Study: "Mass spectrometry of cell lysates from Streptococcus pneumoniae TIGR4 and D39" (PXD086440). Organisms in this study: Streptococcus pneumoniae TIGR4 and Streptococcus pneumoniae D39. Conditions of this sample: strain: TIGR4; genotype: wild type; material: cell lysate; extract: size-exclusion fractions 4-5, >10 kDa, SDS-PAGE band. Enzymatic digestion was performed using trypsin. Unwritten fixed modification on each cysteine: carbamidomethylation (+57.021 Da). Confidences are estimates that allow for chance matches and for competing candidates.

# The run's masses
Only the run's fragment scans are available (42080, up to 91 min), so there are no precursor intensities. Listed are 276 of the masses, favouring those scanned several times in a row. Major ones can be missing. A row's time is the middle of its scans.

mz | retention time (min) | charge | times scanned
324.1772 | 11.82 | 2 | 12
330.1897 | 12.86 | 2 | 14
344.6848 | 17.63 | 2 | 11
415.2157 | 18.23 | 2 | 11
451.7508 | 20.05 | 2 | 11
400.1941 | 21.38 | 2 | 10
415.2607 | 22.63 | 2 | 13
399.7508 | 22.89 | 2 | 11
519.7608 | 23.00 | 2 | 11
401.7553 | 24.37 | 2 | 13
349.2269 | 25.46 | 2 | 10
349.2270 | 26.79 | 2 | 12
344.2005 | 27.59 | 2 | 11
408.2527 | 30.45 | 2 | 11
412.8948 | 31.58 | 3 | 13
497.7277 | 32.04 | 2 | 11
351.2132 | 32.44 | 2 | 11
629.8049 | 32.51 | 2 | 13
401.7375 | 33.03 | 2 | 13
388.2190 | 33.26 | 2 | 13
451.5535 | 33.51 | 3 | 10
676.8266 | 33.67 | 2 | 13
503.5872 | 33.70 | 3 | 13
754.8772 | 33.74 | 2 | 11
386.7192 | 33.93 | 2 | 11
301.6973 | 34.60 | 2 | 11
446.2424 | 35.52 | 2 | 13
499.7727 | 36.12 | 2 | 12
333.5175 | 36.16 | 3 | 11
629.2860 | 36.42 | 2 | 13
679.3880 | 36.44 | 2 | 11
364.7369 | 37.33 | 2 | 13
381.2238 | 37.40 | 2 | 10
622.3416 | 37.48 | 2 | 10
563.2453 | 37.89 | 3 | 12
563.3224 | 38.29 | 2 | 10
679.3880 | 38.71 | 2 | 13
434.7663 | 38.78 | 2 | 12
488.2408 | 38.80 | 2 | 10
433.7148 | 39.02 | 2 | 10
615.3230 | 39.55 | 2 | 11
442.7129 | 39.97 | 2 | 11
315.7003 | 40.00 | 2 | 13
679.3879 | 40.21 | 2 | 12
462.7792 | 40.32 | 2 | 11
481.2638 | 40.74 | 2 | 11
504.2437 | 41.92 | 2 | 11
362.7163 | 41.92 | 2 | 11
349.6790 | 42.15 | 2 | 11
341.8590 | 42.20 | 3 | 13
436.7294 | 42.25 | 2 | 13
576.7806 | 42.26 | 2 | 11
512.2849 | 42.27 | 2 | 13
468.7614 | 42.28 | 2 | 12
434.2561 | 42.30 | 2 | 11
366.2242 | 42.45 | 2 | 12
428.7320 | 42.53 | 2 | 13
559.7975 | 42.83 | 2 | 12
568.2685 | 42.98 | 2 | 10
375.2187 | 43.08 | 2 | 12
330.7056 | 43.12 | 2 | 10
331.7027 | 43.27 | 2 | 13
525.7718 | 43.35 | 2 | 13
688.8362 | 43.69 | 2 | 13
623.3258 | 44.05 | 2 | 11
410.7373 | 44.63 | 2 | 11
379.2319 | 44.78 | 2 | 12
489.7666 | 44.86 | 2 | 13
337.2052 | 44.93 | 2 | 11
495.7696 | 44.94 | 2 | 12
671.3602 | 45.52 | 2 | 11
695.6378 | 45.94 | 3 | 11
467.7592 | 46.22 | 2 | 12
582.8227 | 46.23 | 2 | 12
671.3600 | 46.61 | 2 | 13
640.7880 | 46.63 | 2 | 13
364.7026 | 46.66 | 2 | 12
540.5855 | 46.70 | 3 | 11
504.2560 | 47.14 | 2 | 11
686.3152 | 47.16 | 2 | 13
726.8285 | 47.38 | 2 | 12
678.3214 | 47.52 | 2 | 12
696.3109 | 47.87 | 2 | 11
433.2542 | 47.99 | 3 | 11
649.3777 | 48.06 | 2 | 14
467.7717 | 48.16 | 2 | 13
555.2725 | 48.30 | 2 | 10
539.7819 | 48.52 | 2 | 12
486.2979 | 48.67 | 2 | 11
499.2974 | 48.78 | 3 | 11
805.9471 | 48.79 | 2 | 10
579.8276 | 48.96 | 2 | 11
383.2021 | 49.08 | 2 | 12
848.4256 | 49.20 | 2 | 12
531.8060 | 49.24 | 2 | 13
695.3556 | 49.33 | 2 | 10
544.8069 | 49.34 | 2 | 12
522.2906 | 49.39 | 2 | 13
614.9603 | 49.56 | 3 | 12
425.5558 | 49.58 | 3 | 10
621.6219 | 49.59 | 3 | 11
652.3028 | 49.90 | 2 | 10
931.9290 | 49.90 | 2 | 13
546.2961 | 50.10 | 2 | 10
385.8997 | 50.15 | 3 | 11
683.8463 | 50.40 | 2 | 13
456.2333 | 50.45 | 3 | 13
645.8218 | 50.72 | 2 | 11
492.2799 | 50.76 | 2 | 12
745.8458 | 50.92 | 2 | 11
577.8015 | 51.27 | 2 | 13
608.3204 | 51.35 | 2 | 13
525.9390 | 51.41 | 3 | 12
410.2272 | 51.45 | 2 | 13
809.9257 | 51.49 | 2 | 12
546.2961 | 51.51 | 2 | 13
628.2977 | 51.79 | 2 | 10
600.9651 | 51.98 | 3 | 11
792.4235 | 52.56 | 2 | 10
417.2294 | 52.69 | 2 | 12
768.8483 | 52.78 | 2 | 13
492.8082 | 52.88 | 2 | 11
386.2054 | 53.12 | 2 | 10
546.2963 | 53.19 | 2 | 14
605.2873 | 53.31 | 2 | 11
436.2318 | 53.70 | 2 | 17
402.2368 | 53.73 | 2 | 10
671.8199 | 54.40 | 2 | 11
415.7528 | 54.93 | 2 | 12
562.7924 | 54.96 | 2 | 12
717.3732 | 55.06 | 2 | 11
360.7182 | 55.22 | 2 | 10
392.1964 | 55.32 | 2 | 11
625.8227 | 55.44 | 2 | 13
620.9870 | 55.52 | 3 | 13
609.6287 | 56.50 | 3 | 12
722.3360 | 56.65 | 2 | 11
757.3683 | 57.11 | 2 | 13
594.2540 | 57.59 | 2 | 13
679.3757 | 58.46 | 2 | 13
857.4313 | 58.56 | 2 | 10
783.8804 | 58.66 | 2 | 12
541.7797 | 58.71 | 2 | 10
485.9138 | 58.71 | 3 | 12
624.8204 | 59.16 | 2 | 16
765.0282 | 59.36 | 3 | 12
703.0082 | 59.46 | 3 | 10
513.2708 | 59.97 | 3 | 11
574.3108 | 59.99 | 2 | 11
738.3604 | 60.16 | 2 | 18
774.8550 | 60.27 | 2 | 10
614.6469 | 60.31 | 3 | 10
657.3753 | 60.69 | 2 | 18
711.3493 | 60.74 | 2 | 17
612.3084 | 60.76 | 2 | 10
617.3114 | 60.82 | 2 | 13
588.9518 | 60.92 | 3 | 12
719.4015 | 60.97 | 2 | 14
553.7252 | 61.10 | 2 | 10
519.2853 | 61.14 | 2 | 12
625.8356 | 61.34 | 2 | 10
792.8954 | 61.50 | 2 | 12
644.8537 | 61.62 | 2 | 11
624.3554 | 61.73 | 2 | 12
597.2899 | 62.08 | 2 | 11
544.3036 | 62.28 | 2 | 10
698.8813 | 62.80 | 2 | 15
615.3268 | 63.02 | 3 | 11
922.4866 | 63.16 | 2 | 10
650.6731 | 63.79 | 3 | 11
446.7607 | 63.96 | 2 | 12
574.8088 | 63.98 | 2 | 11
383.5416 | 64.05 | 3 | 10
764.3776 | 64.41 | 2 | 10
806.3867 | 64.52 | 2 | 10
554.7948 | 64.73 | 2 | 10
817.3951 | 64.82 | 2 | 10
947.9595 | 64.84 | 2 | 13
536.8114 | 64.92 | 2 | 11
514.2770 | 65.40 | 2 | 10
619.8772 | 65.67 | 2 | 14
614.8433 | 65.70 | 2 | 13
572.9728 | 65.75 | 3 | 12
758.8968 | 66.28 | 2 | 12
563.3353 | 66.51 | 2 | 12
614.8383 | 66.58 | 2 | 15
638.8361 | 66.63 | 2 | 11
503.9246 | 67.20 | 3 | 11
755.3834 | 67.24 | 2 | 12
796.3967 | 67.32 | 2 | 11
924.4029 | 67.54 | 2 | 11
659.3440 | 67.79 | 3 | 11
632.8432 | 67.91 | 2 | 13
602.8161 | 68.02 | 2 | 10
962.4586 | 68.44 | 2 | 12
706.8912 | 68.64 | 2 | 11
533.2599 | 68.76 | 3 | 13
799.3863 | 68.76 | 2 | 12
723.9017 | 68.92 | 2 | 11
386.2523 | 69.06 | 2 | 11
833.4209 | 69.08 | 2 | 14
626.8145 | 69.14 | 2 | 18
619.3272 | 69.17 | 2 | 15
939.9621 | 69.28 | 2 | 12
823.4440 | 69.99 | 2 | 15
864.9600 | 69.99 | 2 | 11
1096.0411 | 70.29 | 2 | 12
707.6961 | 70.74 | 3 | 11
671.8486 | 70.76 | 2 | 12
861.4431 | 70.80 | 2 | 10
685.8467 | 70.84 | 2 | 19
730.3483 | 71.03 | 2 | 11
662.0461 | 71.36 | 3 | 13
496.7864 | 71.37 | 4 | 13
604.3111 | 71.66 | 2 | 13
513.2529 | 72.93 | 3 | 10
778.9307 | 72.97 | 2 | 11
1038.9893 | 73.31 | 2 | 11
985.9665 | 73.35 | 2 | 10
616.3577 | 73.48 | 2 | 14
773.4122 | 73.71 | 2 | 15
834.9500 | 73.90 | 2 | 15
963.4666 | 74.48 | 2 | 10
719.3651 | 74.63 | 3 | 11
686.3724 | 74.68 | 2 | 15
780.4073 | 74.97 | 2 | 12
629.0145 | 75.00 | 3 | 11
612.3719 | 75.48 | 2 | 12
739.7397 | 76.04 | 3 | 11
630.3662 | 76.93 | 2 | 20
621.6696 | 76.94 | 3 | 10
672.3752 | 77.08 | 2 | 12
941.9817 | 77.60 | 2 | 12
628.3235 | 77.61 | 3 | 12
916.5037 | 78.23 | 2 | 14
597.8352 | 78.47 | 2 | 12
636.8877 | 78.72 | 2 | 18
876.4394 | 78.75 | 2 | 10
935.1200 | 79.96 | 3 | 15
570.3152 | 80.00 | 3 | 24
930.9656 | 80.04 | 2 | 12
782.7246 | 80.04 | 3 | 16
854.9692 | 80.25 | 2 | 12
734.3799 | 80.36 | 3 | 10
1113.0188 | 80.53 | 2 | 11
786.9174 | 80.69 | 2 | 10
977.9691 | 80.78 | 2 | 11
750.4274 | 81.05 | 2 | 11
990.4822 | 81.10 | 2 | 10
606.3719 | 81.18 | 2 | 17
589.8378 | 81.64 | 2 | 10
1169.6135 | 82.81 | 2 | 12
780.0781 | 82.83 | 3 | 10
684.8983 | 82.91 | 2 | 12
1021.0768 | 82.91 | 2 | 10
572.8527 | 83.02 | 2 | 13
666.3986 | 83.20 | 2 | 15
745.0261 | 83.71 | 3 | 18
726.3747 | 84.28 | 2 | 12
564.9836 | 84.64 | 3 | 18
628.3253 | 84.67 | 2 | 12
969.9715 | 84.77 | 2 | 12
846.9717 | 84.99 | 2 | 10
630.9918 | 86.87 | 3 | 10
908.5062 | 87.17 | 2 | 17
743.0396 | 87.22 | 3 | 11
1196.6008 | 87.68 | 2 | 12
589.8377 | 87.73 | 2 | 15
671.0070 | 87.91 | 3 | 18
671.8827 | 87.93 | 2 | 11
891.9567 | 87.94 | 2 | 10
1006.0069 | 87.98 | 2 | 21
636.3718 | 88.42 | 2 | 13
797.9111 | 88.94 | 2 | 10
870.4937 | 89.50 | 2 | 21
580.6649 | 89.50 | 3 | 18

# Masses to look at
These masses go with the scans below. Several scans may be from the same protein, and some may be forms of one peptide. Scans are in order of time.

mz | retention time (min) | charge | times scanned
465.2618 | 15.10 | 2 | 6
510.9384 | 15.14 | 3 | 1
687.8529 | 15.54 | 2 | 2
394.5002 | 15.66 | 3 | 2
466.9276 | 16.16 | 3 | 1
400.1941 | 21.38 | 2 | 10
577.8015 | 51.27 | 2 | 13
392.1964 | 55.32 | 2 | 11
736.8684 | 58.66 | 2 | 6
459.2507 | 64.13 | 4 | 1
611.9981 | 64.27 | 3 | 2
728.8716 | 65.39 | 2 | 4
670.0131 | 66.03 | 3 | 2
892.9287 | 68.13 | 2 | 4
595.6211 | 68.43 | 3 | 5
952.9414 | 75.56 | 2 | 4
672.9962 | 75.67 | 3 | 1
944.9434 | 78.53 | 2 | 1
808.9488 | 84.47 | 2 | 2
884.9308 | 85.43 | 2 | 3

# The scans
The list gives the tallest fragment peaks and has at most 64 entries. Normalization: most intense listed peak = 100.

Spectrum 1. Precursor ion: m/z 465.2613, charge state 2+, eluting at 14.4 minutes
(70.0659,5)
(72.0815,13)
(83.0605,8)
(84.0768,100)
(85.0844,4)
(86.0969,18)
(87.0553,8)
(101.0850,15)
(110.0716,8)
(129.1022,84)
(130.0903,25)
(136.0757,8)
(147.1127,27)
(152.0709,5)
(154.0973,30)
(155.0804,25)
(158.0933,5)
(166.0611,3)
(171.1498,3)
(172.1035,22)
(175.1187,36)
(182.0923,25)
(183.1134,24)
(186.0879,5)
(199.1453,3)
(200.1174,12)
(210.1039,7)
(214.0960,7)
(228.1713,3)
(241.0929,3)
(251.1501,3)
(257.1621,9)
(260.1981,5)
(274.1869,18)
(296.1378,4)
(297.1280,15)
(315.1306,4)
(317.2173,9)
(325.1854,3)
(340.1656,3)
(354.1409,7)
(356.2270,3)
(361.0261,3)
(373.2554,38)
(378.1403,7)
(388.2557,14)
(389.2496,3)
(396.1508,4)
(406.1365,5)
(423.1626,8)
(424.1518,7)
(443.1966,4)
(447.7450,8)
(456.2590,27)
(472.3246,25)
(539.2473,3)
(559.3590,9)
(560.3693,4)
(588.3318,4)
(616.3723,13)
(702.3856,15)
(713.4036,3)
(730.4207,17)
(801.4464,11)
Explained peaks:
y1	175.12
y2	274.19
y3	373.26
y4	472.32
y5	559.36
y6	616.37
y7	730.42
y1-NH3	158.09
y2-NH3	257.16
y3-NH3	356.23
b2-H2O	182.09
b3-H2O	296.14
b4-NH3	354.14
prec-H2O++	456.26
V immonium	72.08
N immonium	87.06
Hits:
#1 QANGSVVVR: 99%
Another precursor seems to contribute: KVNAEAGLK (2+), giving y1 147.11, b2 228.17, y2 260.20, y3 317.22, y4 388.26, y6 588.33, y8 801.45

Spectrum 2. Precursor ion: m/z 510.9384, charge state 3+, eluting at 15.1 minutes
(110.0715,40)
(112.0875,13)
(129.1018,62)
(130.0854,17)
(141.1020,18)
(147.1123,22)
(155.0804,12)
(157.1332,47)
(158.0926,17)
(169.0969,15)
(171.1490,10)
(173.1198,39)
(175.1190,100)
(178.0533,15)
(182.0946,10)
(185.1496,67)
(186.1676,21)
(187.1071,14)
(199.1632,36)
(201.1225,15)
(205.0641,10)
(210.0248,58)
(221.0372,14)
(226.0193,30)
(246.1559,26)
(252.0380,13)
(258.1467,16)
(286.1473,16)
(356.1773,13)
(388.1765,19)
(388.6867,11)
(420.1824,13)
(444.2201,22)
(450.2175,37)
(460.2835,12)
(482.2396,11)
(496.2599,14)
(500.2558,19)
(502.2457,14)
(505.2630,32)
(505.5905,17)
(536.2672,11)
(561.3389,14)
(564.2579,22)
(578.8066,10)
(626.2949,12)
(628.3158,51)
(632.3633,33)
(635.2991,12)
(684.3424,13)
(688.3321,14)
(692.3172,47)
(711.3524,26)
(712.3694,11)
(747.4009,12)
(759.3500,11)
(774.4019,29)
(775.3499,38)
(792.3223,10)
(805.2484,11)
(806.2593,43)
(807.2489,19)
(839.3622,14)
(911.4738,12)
Explained peaks:
y1	175.12
y2	246.16
y4	460.28
y5	561.34
y6	632.36
y7	747.40
b2	286.15
b8++	450.22
b10++	536.27
y1-NH3	158.09
b4-NH3	482.24
prec-NH3+++	505.26
R-NH3 immonium	112.09
Hits:
#1 REGRPSTDATLTAR: 99%

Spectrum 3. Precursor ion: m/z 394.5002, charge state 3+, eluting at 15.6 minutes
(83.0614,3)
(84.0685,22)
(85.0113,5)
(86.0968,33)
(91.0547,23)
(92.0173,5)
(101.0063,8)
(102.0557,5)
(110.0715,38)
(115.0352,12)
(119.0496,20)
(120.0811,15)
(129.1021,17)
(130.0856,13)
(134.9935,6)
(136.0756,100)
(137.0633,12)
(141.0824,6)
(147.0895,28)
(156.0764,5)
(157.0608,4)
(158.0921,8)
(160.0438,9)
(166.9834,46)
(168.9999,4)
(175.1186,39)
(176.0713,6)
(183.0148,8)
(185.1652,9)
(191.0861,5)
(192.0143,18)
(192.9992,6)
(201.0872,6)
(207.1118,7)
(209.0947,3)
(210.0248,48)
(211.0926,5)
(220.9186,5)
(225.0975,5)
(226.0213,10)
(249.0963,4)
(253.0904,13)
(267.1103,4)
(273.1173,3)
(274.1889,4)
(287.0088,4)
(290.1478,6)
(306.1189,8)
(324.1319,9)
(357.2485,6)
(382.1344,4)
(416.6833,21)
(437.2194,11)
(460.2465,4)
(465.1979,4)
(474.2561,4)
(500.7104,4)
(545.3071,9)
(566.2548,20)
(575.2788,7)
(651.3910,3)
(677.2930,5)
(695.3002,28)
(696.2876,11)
Explained peaks:
y1	175.12
y2	290.15
y3	437.22
y4	566.25
y5	695.30
y6++	416.68
y1-NH3	158.09
y2-NH3	273.12
y2-NH3++	137.06
y5-H2O	677.29
y7-H2O++	465.20
y8-H2O++	500.71
a2	207.11
internal-ADH	324.13
internal-DHE	382.13
E immonium	102.06
H immonium	110.07
F immonium	120.08
Y immonium	136.08
Hits:
#1 YADHEEFDR: 99%

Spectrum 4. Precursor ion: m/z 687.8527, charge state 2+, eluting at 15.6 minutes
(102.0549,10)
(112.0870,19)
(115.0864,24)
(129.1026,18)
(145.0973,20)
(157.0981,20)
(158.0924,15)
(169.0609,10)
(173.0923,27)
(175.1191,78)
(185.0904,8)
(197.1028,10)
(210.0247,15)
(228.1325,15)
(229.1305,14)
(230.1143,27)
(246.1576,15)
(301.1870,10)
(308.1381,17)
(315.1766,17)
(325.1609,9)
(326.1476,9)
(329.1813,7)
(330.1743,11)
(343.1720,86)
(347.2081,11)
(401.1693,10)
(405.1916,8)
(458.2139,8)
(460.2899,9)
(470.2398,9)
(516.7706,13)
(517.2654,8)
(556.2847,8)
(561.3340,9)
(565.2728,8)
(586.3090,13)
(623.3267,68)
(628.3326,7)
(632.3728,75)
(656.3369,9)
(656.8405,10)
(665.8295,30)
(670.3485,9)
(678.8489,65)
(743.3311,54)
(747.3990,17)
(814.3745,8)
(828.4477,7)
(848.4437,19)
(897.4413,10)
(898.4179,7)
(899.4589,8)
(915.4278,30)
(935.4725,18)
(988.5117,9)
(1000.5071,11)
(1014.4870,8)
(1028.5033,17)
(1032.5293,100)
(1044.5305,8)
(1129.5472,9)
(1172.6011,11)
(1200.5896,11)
Relative to scan 2, the neutral mass is about 156.10 Da lighter. Recurring here: scan 2's y1, y2, y4, y5, y6 and y7. Shifted by that mass, divided by the ion's charge: that scan's b10++ to 458.21 (b9++ here).
Explained peaks:
y1	175.12
y2	246.16
y3	347.21
y4	460.29
y5	561.33
y6	632.37
y7	747.40
y8	848.44
y9	935.47
y10	1032.53
y10++	516.77
y12++	623.33
b3	343.17
b7	743.33
b8	814.37
b9	915.43
b9++	458.21
b10	1028.50
b11	1129.55
b11++	565.27
b12	1200.59
y1-NH3	158.09
y2-NH3	229.13
y3-NH3	330.17
y11-NH3++	586.31
b2-H2O	169.06
b3-H2O	325.16
b3-NH3	326.15
a1	102.05
a3	315.18
a10	1000.51
prec-H2O++	678.85
internal-AT-CO	145.10
internal-PS-CO	157.10
internal-AT	173.09
internal-PS	185.09
internal-PSTD	401.17
R-NH3 immonium	112.09
Hits:
#1 EGRPSTDATLTAR: 99%

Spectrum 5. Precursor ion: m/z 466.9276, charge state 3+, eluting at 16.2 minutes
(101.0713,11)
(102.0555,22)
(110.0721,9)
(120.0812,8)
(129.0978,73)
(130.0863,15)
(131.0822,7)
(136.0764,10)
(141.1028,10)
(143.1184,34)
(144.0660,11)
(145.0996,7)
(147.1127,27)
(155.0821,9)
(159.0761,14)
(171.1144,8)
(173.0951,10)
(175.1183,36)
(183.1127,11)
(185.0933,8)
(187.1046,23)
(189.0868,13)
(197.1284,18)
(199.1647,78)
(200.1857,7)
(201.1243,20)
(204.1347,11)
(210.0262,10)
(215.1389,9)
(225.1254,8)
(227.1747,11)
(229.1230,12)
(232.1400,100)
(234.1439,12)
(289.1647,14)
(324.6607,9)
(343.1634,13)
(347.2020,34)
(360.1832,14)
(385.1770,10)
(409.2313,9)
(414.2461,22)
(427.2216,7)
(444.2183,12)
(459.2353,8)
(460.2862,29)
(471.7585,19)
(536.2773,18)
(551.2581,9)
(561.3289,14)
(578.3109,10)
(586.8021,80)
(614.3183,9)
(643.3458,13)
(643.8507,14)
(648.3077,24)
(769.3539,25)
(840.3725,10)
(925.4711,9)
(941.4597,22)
Explained peaks:
y1	175.12
y2	232.14
y4	444.22
y7++	414.25
y8++	471.76
y9++	536.28
y10++	586.80
y11++	643.35
b2	227.17
E immonium	102.06
y11++ 13C	643.85
Hits:
#1 LITEDKVRPDGR: 99%

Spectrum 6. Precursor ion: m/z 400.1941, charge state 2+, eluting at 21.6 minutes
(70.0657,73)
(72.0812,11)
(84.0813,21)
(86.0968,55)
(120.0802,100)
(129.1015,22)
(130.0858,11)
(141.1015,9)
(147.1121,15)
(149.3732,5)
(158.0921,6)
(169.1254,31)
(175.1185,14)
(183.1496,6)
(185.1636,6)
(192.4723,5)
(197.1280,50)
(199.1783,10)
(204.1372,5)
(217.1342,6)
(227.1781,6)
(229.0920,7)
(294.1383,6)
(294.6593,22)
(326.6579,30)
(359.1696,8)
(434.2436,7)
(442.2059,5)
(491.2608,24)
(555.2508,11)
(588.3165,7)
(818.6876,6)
Explained peaks:
y1	147.11
y5	555.25
y6++	326.66
b4	359.17
y1-H2O	129.10
y1-NH3	130.09
y5-CH4SO	491.26
y6-CH4SO	588.32
y6-CH4SO++	294.66
a2	217.13
P immonium	70.07
K-NH3 immonium	84.08
F immonium	120.08
Hits:
#1 FPGGFM[Oxidation]K: 98%

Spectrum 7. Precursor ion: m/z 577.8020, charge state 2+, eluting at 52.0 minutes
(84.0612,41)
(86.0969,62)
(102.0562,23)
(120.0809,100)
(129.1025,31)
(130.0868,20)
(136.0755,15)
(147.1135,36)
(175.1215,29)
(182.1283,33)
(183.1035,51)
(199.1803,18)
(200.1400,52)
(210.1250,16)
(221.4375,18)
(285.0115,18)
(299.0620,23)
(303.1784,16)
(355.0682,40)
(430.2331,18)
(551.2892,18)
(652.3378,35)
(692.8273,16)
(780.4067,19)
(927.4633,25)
Explained peaks:
y1	175.12
y3	303.18
y5	551.29
y6	652.34
y7	780.41
y8	927.46
b2-H2O	210.13
a2	200.14
F immonium	120.08
Hits:
#1 QVFQTTFAGR: 99%

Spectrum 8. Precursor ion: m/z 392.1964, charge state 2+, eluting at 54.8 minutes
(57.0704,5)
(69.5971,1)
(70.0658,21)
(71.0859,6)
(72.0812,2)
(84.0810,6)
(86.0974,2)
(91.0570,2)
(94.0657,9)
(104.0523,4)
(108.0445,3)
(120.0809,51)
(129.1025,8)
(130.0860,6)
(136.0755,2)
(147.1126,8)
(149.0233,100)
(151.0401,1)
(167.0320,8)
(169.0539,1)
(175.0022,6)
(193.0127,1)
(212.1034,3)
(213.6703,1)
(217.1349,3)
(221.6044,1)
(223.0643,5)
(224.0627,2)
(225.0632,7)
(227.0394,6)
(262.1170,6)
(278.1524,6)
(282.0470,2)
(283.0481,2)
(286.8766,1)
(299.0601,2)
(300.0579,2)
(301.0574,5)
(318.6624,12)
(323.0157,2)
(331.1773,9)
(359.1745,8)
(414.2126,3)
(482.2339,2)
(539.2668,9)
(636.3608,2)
Against scan 6, the neutral mass is about 16.00 Da lighter. The peaks in common include scan 6's b4 and y1. Moved by the same mass, divided by the ion's charge: that scan's y5 to 539.27, y6++ to 318.66.
Explained peaks:
y1	147.11
y2	278.15
y4	482.23
y5	539.27
y6++	318.66
b4	359.17
y1-H2O	129.10
y1-NH3	130.09
a2	217.13
a4	331.18
internal-PGG	212.10
internal-GGF	262.12
P immonium	70.07
K-NH3 immonium	84.08
M immonium	104.05
F immonium	120.08
Hits:
#1 FPGGFMK: 99%

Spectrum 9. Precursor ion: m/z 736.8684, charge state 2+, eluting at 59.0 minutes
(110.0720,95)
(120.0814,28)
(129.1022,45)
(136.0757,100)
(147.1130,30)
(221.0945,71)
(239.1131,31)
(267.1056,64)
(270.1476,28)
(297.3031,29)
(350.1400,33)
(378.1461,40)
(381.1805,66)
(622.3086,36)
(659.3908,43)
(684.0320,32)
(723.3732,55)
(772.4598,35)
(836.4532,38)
Explained peaks:
y1	147.11
y3	381.18
y7	723.37
y8	836.45
b2	221.09
b3	350.14
y1-H2O	129.10
y8-CH4SO	772.46
Y immonium	136.08
Hits:
#1 YGESTVLTAAVM[Oxidation]SK: 90%

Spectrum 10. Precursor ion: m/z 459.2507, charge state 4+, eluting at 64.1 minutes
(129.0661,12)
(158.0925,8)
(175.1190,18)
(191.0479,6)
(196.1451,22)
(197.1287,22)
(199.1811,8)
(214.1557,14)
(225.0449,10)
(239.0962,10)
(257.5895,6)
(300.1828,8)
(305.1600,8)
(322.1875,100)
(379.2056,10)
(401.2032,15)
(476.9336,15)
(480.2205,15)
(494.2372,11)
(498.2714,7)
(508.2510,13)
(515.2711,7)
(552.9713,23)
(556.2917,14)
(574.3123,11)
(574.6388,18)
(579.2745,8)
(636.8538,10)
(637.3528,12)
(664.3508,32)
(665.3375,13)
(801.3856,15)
Explained peaks:
y1	175.12
y2	322.19
y3	379.21
y4	508.25
y12+++	498.27
y14+++	574.31
y1-NH3	158.09
y2-NH3	305.16
a2	199.18
Hits:
#1 LIDRPIRPM[Oxidation]FAEGFR: 90%

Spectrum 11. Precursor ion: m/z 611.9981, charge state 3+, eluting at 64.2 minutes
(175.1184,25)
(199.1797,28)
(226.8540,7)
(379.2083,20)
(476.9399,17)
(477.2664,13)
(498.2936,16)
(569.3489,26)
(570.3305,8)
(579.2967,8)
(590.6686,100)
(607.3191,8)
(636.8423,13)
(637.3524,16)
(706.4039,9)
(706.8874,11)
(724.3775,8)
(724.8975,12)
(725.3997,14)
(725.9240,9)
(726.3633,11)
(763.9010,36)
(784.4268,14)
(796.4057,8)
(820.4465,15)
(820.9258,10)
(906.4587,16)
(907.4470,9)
Explained peaks:
y1	175.12
y3	379.21
y5	579.30
y6	726.36
b4	498.29
a2	199.18
prec-CH4SO+++	590.67
Hits:
#1 LIDRPIRPM[Oxidation]FAEGFR: 90%

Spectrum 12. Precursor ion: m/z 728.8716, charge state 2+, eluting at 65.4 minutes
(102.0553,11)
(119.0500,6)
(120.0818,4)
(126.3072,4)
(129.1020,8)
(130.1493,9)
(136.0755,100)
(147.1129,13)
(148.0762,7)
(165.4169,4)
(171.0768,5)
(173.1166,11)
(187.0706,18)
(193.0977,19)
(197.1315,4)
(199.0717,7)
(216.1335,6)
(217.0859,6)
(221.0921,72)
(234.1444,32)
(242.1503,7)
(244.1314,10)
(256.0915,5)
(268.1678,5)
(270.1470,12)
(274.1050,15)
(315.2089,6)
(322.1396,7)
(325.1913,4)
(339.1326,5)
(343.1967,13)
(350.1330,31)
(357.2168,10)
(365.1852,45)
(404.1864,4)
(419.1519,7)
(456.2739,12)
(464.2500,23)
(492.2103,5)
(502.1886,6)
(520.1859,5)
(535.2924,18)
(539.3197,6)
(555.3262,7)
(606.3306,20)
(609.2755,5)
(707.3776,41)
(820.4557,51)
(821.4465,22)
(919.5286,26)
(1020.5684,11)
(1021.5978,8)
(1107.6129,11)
Compared with scan 9, this peptide measures about 15.99 Da lighter. Recurring here: scan 9's b2, b3 and y1. Moved by the same mass: that scan's y3 to 365.19, y7 to 707.38, y8 to 820.46.
Explained peaks:
y1	147.11
y2	234.14
y3	365.19
y4	464.25
y5	535.29
y6	606.33
y7	707.38
y8	820.46
y9	919.53
y10	1020.57
y11	1107.61
b2	221.09
b3	350.13
y1-H2O	129.10
y2-H2O	216.13
b4-H2O	419.15
a2	193.10
a3	322.14
internal-GE	187.07
internal-AAV	242.15
internal-TAA	244.13
internal-GES-H2O	256.09
internal-GES	274.11
internal-TAAV	343.20
E immonium	102.06
Y immonium	136.08
Hits:
#1 YGESTVLTAAVMSK: 99%

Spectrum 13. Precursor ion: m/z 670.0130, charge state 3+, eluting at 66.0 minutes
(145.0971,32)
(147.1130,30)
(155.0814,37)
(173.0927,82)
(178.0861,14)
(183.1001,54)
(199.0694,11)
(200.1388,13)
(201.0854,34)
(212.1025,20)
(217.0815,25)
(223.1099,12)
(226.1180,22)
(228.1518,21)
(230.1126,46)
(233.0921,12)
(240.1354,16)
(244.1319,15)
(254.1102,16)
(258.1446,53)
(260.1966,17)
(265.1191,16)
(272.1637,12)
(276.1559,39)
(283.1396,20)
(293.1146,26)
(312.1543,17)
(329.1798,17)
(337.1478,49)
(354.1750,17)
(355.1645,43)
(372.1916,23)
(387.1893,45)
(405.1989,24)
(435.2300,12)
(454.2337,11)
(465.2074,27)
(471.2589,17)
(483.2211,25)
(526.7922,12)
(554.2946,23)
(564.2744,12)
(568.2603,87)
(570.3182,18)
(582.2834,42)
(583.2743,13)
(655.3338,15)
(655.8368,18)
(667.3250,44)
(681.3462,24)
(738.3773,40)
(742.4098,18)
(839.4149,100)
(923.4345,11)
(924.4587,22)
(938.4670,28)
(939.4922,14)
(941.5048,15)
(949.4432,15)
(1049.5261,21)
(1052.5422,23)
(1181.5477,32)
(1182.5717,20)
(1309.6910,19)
Explained peaks:
y1	147.11
y2	276.16
y3	405.20
y4	568.26
y5	667.33
y6	738.38
y7	839.41
y8	938.47
y10	1181.55
y11++	655.33
b2	201.09
y2-H2O	258.14
y3-H2O	387.19
y9-NH3	1049.53
b3-H2O	254.11
b4-H2O	355.16
b5-H2O	483.22
b6-H2O	582.28
b6-NH3	583.27
b7-H2O	681.35
b10-H2O	1052.54
a2	173.09
a3	244.13
internal-TQ-H2O	212.10
internal-TQ	230.11
internal-YE-CO	265.12
internal-YE	293.11
internal-TQV	329.18
internal-VKDQ	471.26
y11++ 13C	655.84
Hits:
#1 EAATQVVKDQVTAVYEEK: 99%

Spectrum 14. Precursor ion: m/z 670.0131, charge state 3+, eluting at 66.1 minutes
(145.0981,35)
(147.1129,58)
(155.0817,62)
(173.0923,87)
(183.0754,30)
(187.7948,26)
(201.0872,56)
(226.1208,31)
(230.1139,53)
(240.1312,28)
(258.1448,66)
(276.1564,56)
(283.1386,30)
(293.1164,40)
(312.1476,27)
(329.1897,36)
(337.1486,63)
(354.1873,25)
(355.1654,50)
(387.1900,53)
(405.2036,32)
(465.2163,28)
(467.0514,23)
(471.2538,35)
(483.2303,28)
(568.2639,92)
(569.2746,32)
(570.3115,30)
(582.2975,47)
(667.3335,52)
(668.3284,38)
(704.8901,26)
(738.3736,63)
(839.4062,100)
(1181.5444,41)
The same precursor as scan 13 and at about the same time. The peaks in common include scan 13's b2, y1, y2, y3, y4, y5, y6 and y7.
Explained peaks:
y1	147.11
y2	276.16
y3	405.20
y4	568.26
y5	667.33
y6	738.37
y7	839.41
b2	201.09
y2-H2O	258.14
y3-H2O	387.19
b2-H2O	183.08
b4-H2O	355.17
b6-H2O	582.30
a2	173.09
internal-TQ	230.11
internal-YE	293.12
Hits:
#1 EAATQVVKDQVTAVYEEK: 90%

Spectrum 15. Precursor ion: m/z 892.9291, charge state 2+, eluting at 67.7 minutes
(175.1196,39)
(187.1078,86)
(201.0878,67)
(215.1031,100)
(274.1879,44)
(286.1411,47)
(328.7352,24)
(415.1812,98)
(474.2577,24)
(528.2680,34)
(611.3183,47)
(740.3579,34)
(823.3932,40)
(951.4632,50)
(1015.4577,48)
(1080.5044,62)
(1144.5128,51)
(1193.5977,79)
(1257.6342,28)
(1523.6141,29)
Explained peaks:
y1	175.12
y2	274.19
y4	474.26
y5	611.32
y6	740.36
y8	1015.46
y9	1144.51
b2	215.10
b3	286.14
b4	415.18
b5	528.27
y8-CH4SO	951.46
y9-CH4SO	1080.50
y10-CH4SO	1193.60
a2	187.11
internal-AE	201.09
Hits:
#1 DVAEILEQM[Oxidation]EHAEVR: 99%

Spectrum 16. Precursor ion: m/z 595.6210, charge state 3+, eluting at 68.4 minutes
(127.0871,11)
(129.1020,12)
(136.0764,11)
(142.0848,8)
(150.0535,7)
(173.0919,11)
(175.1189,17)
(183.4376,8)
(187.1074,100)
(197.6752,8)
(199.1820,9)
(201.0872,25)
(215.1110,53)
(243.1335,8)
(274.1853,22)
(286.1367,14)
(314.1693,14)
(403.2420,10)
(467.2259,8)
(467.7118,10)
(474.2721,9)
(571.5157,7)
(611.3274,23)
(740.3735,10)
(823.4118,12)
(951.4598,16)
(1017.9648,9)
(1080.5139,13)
Same neutral mass as scan 15, in a different charge state. The peaks in common include scan 15's b3, y1, y2, y5 and y6.
Explained peaks:
y1	175.12
y2	274.19
y4	474.27
y5	611.33
y6	740.37
b3	286.14
y7-CH4SO	823.41
y8-CH4SO	951.46
y9-CH4SO	1080.51
a2	187.11
internal-AE-CO	173.09
internal-AE	201.09
internal-EI	243.13
internal-AEI	314.17
Hits:
#1 DVAEILEQM[Oxidation]EHAEVR: 90%

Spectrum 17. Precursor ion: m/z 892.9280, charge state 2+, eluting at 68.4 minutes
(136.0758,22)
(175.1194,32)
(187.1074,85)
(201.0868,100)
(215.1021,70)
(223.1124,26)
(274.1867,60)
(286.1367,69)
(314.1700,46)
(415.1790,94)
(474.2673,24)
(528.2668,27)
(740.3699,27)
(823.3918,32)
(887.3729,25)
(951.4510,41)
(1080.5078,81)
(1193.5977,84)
Same neutral mass as scan 16, at another charge and at about the same time. Recurring here: that scan's b3, y1, y2, y4 and y6.
Explained peaks:
y1	175.12
y2	274.19
y4	474.27
y6	740.37
b2	215.10
b3	286.14
b4	415.18
b5	528.27
y9-CH4SO	1080.51
y10-CH4SO	1193.60
a2	187.11
internal-AE	201.09
internal-AEI	314.17
Hits:
#1 DVAEILEQM[Oxidation]EHAEVR: 99%

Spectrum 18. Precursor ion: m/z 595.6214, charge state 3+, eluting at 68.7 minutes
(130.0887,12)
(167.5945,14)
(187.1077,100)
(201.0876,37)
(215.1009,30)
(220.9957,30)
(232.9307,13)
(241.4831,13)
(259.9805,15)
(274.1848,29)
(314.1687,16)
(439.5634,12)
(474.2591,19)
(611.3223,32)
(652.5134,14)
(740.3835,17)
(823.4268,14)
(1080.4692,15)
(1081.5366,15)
The same neutral mass as scan 17, in a different charge state and at about the same time. Shared peaks include that scan's b2, y2 and y4.
Explained peaks:
y2	274.18
y4	474.26
y5	611.32
b2	215.10
a2	187.11
internal-AE	201.09
internal-AEI	314.17
Hits:
#1 DVAEILEQM[Oxidation]EHAEVR: 90%

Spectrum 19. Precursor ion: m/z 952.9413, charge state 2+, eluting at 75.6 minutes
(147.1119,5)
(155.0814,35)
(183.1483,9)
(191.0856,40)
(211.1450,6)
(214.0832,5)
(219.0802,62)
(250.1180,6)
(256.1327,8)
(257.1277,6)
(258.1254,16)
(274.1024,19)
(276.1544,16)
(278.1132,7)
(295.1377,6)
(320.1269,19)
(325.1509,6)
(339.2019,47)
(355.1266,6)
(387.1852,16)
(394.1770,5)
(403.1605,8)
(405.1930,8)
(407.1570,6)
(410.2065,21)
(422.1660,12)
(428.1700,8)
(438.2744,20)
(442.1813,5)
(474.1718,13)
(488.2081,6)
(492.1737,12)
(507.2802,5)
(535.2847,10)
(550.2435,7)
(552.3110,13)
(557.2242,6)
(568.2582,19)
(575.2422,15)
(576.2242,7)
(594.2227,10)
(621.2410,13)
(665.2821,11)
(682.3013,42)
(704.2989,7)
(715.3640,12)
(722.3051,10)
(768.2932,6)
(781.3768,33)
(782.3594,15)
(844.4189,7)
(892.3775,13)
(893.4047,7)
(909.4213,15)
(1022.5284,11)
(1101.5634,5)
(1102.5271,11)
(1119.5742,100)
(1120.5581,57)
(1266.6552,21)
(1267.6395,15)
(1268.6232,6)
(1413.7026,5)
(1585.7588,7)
Explained peaks:
y1	147.11
y2	276.15
y3	405.19
y4	568.26
y5	682.30
y6	781.38
y7	909.42
y8	1022.53
y9	1119.57
y10	1266.66
y11	1413.70
y13	1585.76
b2	219.08
b3	320.13
b5	492.17
y3-H2O	387.19
y4-H2O	550.24
y5-NH3	665.28
y9-H2O	1101.56
y9-NH3	1102.53
b2-CH4SO	155.08
b5-H2O	474.17
b6-CH4SO	575.24
b6-H2O	621.24
b7-H2O	768.29
a2	191.09
internal-PL-CO	183.15
internal-PL	211.15
internal-NY-CO	250.12
internal-TGD	274.10
internal-NY	278.11
internal-PLQ	339.20
internal-NYE	407.16
internal-PLQVN	552.31
Hits:
#1 M[Oxidation]ATGDFFPLQVNYEEK: 99%

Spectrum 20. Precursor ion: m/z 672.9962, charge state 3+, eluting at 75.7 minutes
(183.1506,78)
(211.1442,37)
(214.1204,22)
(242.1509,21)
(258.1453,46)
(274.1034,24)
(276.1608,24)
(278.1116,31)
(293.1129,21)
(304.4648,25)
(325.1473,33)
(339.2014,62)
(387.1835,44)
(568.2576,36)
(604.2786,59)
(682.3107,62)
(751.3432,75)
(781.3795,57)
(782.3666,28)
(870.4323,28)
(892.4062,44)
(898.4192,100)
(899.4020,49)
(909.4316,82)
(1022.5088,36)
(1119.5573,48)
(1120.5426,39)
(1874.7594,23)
Against scan 19, the neutral mass is about 112.10 Da heavier. The peaks in common include scan 19's y2, y4, y5, y6, y7, y8 and y9. Moved by the same mass: that scan's b5 to 604.28 (b6 here).
Explained peaks:
y2	276.16
y4	568.26
y5	682.31
y6	781.38
y7	909.43
y8	1022.51
y9	1119.56
b6	604.28
b7	751.34
b8	898.42
y2-H2O	258.15
y3-H2O	387.18
y7-NH3	892.41
y15-H2O++	870.43
internal-PL-CO	183.15
internal-PL	211.14
internal-VN	214.12
internal-LQ	242.15
internal-TGD	274.10
internal-NY	278.11
internal-YE	293.11
internal-PLQ	339.20
Hits:
#1 KMATGDFFPLQVNYEEK: 99%

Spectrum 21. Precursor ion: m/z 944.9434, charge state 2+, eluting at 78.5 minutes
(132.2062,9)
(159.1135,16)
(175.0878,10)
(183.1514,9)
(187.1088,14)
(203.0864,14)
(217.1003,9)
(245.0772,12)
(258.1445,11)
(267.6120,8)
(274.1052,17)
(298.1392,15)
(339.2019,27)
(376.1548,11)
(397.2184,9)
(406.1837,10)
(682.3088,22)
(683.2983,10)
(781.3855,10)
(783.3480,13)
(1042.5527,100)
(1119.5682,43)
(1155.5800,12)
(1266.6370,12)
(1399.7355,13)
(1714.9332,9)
Relative to scan 19, this peptide measures about 16.00 Da lighter. Shared peaks include scan 19's y5, y6, y9 and y10. Shifted by that mass: scan 19's b2 to 203.09.
Explained peaks:
y5	682.31
y6	781.39
y9	1119.57
y10	1266.64
b2	203.09
y2-H2O	258.14
a2	175.09
internal-TGD	274.11
internal-PLQ	339.20
Hits:
#1 MATGDFFPLQVNYEEK: 90%

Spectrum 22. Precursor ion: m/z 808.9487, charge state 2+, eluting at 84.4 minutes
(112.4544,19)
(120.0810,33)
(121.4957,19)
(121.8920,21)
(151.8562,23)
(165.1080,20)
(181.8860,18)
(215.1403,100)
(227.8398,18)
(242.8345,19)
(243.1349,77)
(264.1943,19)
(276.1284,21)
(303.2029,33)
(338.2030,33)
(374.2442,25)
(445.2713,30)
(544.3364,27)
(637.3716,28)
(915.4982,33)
Explained peaks:
y3	303.20
y4	374.24
y5	445.27
y6	544.34
y9	915.50
b2	243.13
b3-H2O	338.20
a2	215.14
F immonium	120.08
Hits:
#1 ELIAFQEEIVAAVGK: 90%

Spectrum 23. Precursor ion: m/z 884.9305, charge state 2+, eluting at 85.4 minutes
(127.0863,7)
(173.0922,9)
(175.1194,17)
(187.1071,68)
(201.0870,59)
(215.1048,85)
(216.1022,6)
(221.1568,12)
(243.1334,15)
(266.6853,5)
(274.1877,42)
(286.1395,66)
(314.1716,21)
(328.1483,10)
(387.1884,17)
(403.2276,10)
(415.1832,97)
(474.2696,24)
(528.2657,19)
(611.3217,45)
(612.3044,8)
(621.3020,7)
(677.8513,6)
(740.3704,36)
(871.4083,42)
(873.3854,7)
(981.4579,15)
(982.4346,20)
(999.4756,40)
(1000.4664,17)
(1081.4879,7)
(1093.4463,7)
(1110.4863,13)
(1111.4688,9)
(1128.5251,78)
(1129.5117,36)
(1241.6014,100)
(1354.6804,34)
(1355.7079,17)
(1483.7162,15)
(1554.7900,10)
Relative to scan 16, this peptide measures about 15.99 Da lighter. Shared peaks include that scan's b3, y1, y2, y4, y5 and y6.
Explained peaks:
y1	175.12
y2	274.19
y3	403.23
y4	474.27
y5	611.32
y6	740.37
y7	871.41
y8	999.48
y9	1128.53
y10	1241.60
y10++	621.30
y11	1354.68
y11++	677.85
y12	1483.72
b2	215.10
b3	286.14
b4	415.18
b5	528.27
y8-H2O	981.46
y8-NH3	982.43
y9-H2O	1110.49
y9-NH3	1111.47
y10-H2O++	612.30
a2	187.11
a4	387.19
internal-AE-CO	173.09
internal-AE	201.09
internal-EI	243.13
internal-AEI	314.17
Hits:
#1 DVAEILEQMEHAEVR: 99%

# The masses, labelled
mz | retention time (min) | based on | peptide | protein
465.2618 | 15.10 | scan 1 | QANGSVVVR | pnp
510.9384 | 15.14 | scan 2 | REGRPSTDATLTAR | pnp
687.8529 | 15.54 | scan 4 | EGRPSTDATLTAR | pnp
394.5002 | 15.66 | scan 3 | YADHEEFDR | pnp
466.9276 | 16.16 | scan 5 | LITEDKVRPDGR | pnp
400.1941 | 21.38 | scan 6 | FPGGFM[Oxidation]K | pnp
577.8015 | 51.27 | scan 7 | QVFQTTFAGR | pnp
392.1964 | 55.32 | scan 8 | FPGGFMK | pnp
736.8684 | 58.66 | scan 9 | YGESTVLTAAVM[Oxidation]SK | pnp
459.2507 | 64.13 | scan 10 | LIDRPIRPM[Oxidation]FAEGFR | pnp
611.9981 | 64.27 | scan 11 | LIDRPIRPM[Oxidation]FAEGFR | pnp
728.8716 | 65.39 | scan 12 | YGESTVLTAAVMSK | pnp
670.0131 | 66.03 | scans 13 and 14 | EAATQVVKDQVTAVYEEK | pnp
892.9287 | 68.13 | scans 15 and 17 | DVAEILEQM[Oxidation]EHAEVR | pnp
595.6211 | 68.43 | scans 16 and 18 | DVAEILEQM[Oxidation]EHAEVR | pnp
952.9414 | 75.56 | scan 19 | M[Oxidation]ATGDFFPLQVNYEEK | pnp
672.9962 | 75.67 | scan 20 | KMATGDFFPLQVNYEEK | pnp
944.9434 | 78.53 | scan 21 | MATGDFFPLQVNYEEK | pnp
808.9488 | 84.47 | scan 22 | ELIAFQEEIVAAVGK | pnp
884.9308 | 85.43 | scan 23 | DVAEILEQMEHAEVR | pnp

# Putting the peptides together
- Scans 1, 2, 3, 4, 5, 6, 7, 8, 9, 10, 11, 12, 13, 14, 15, 16, 17, 18, 19, 20, 21, 22 and 23: 14 peptides of Polyribonucleotide nucleotidyltransferase (pnp, Q97S28). These scans cover residues 4-13, 25-64, 71-106, 212-226, 265-291, 295-309 and 311-322 of its 737 residues.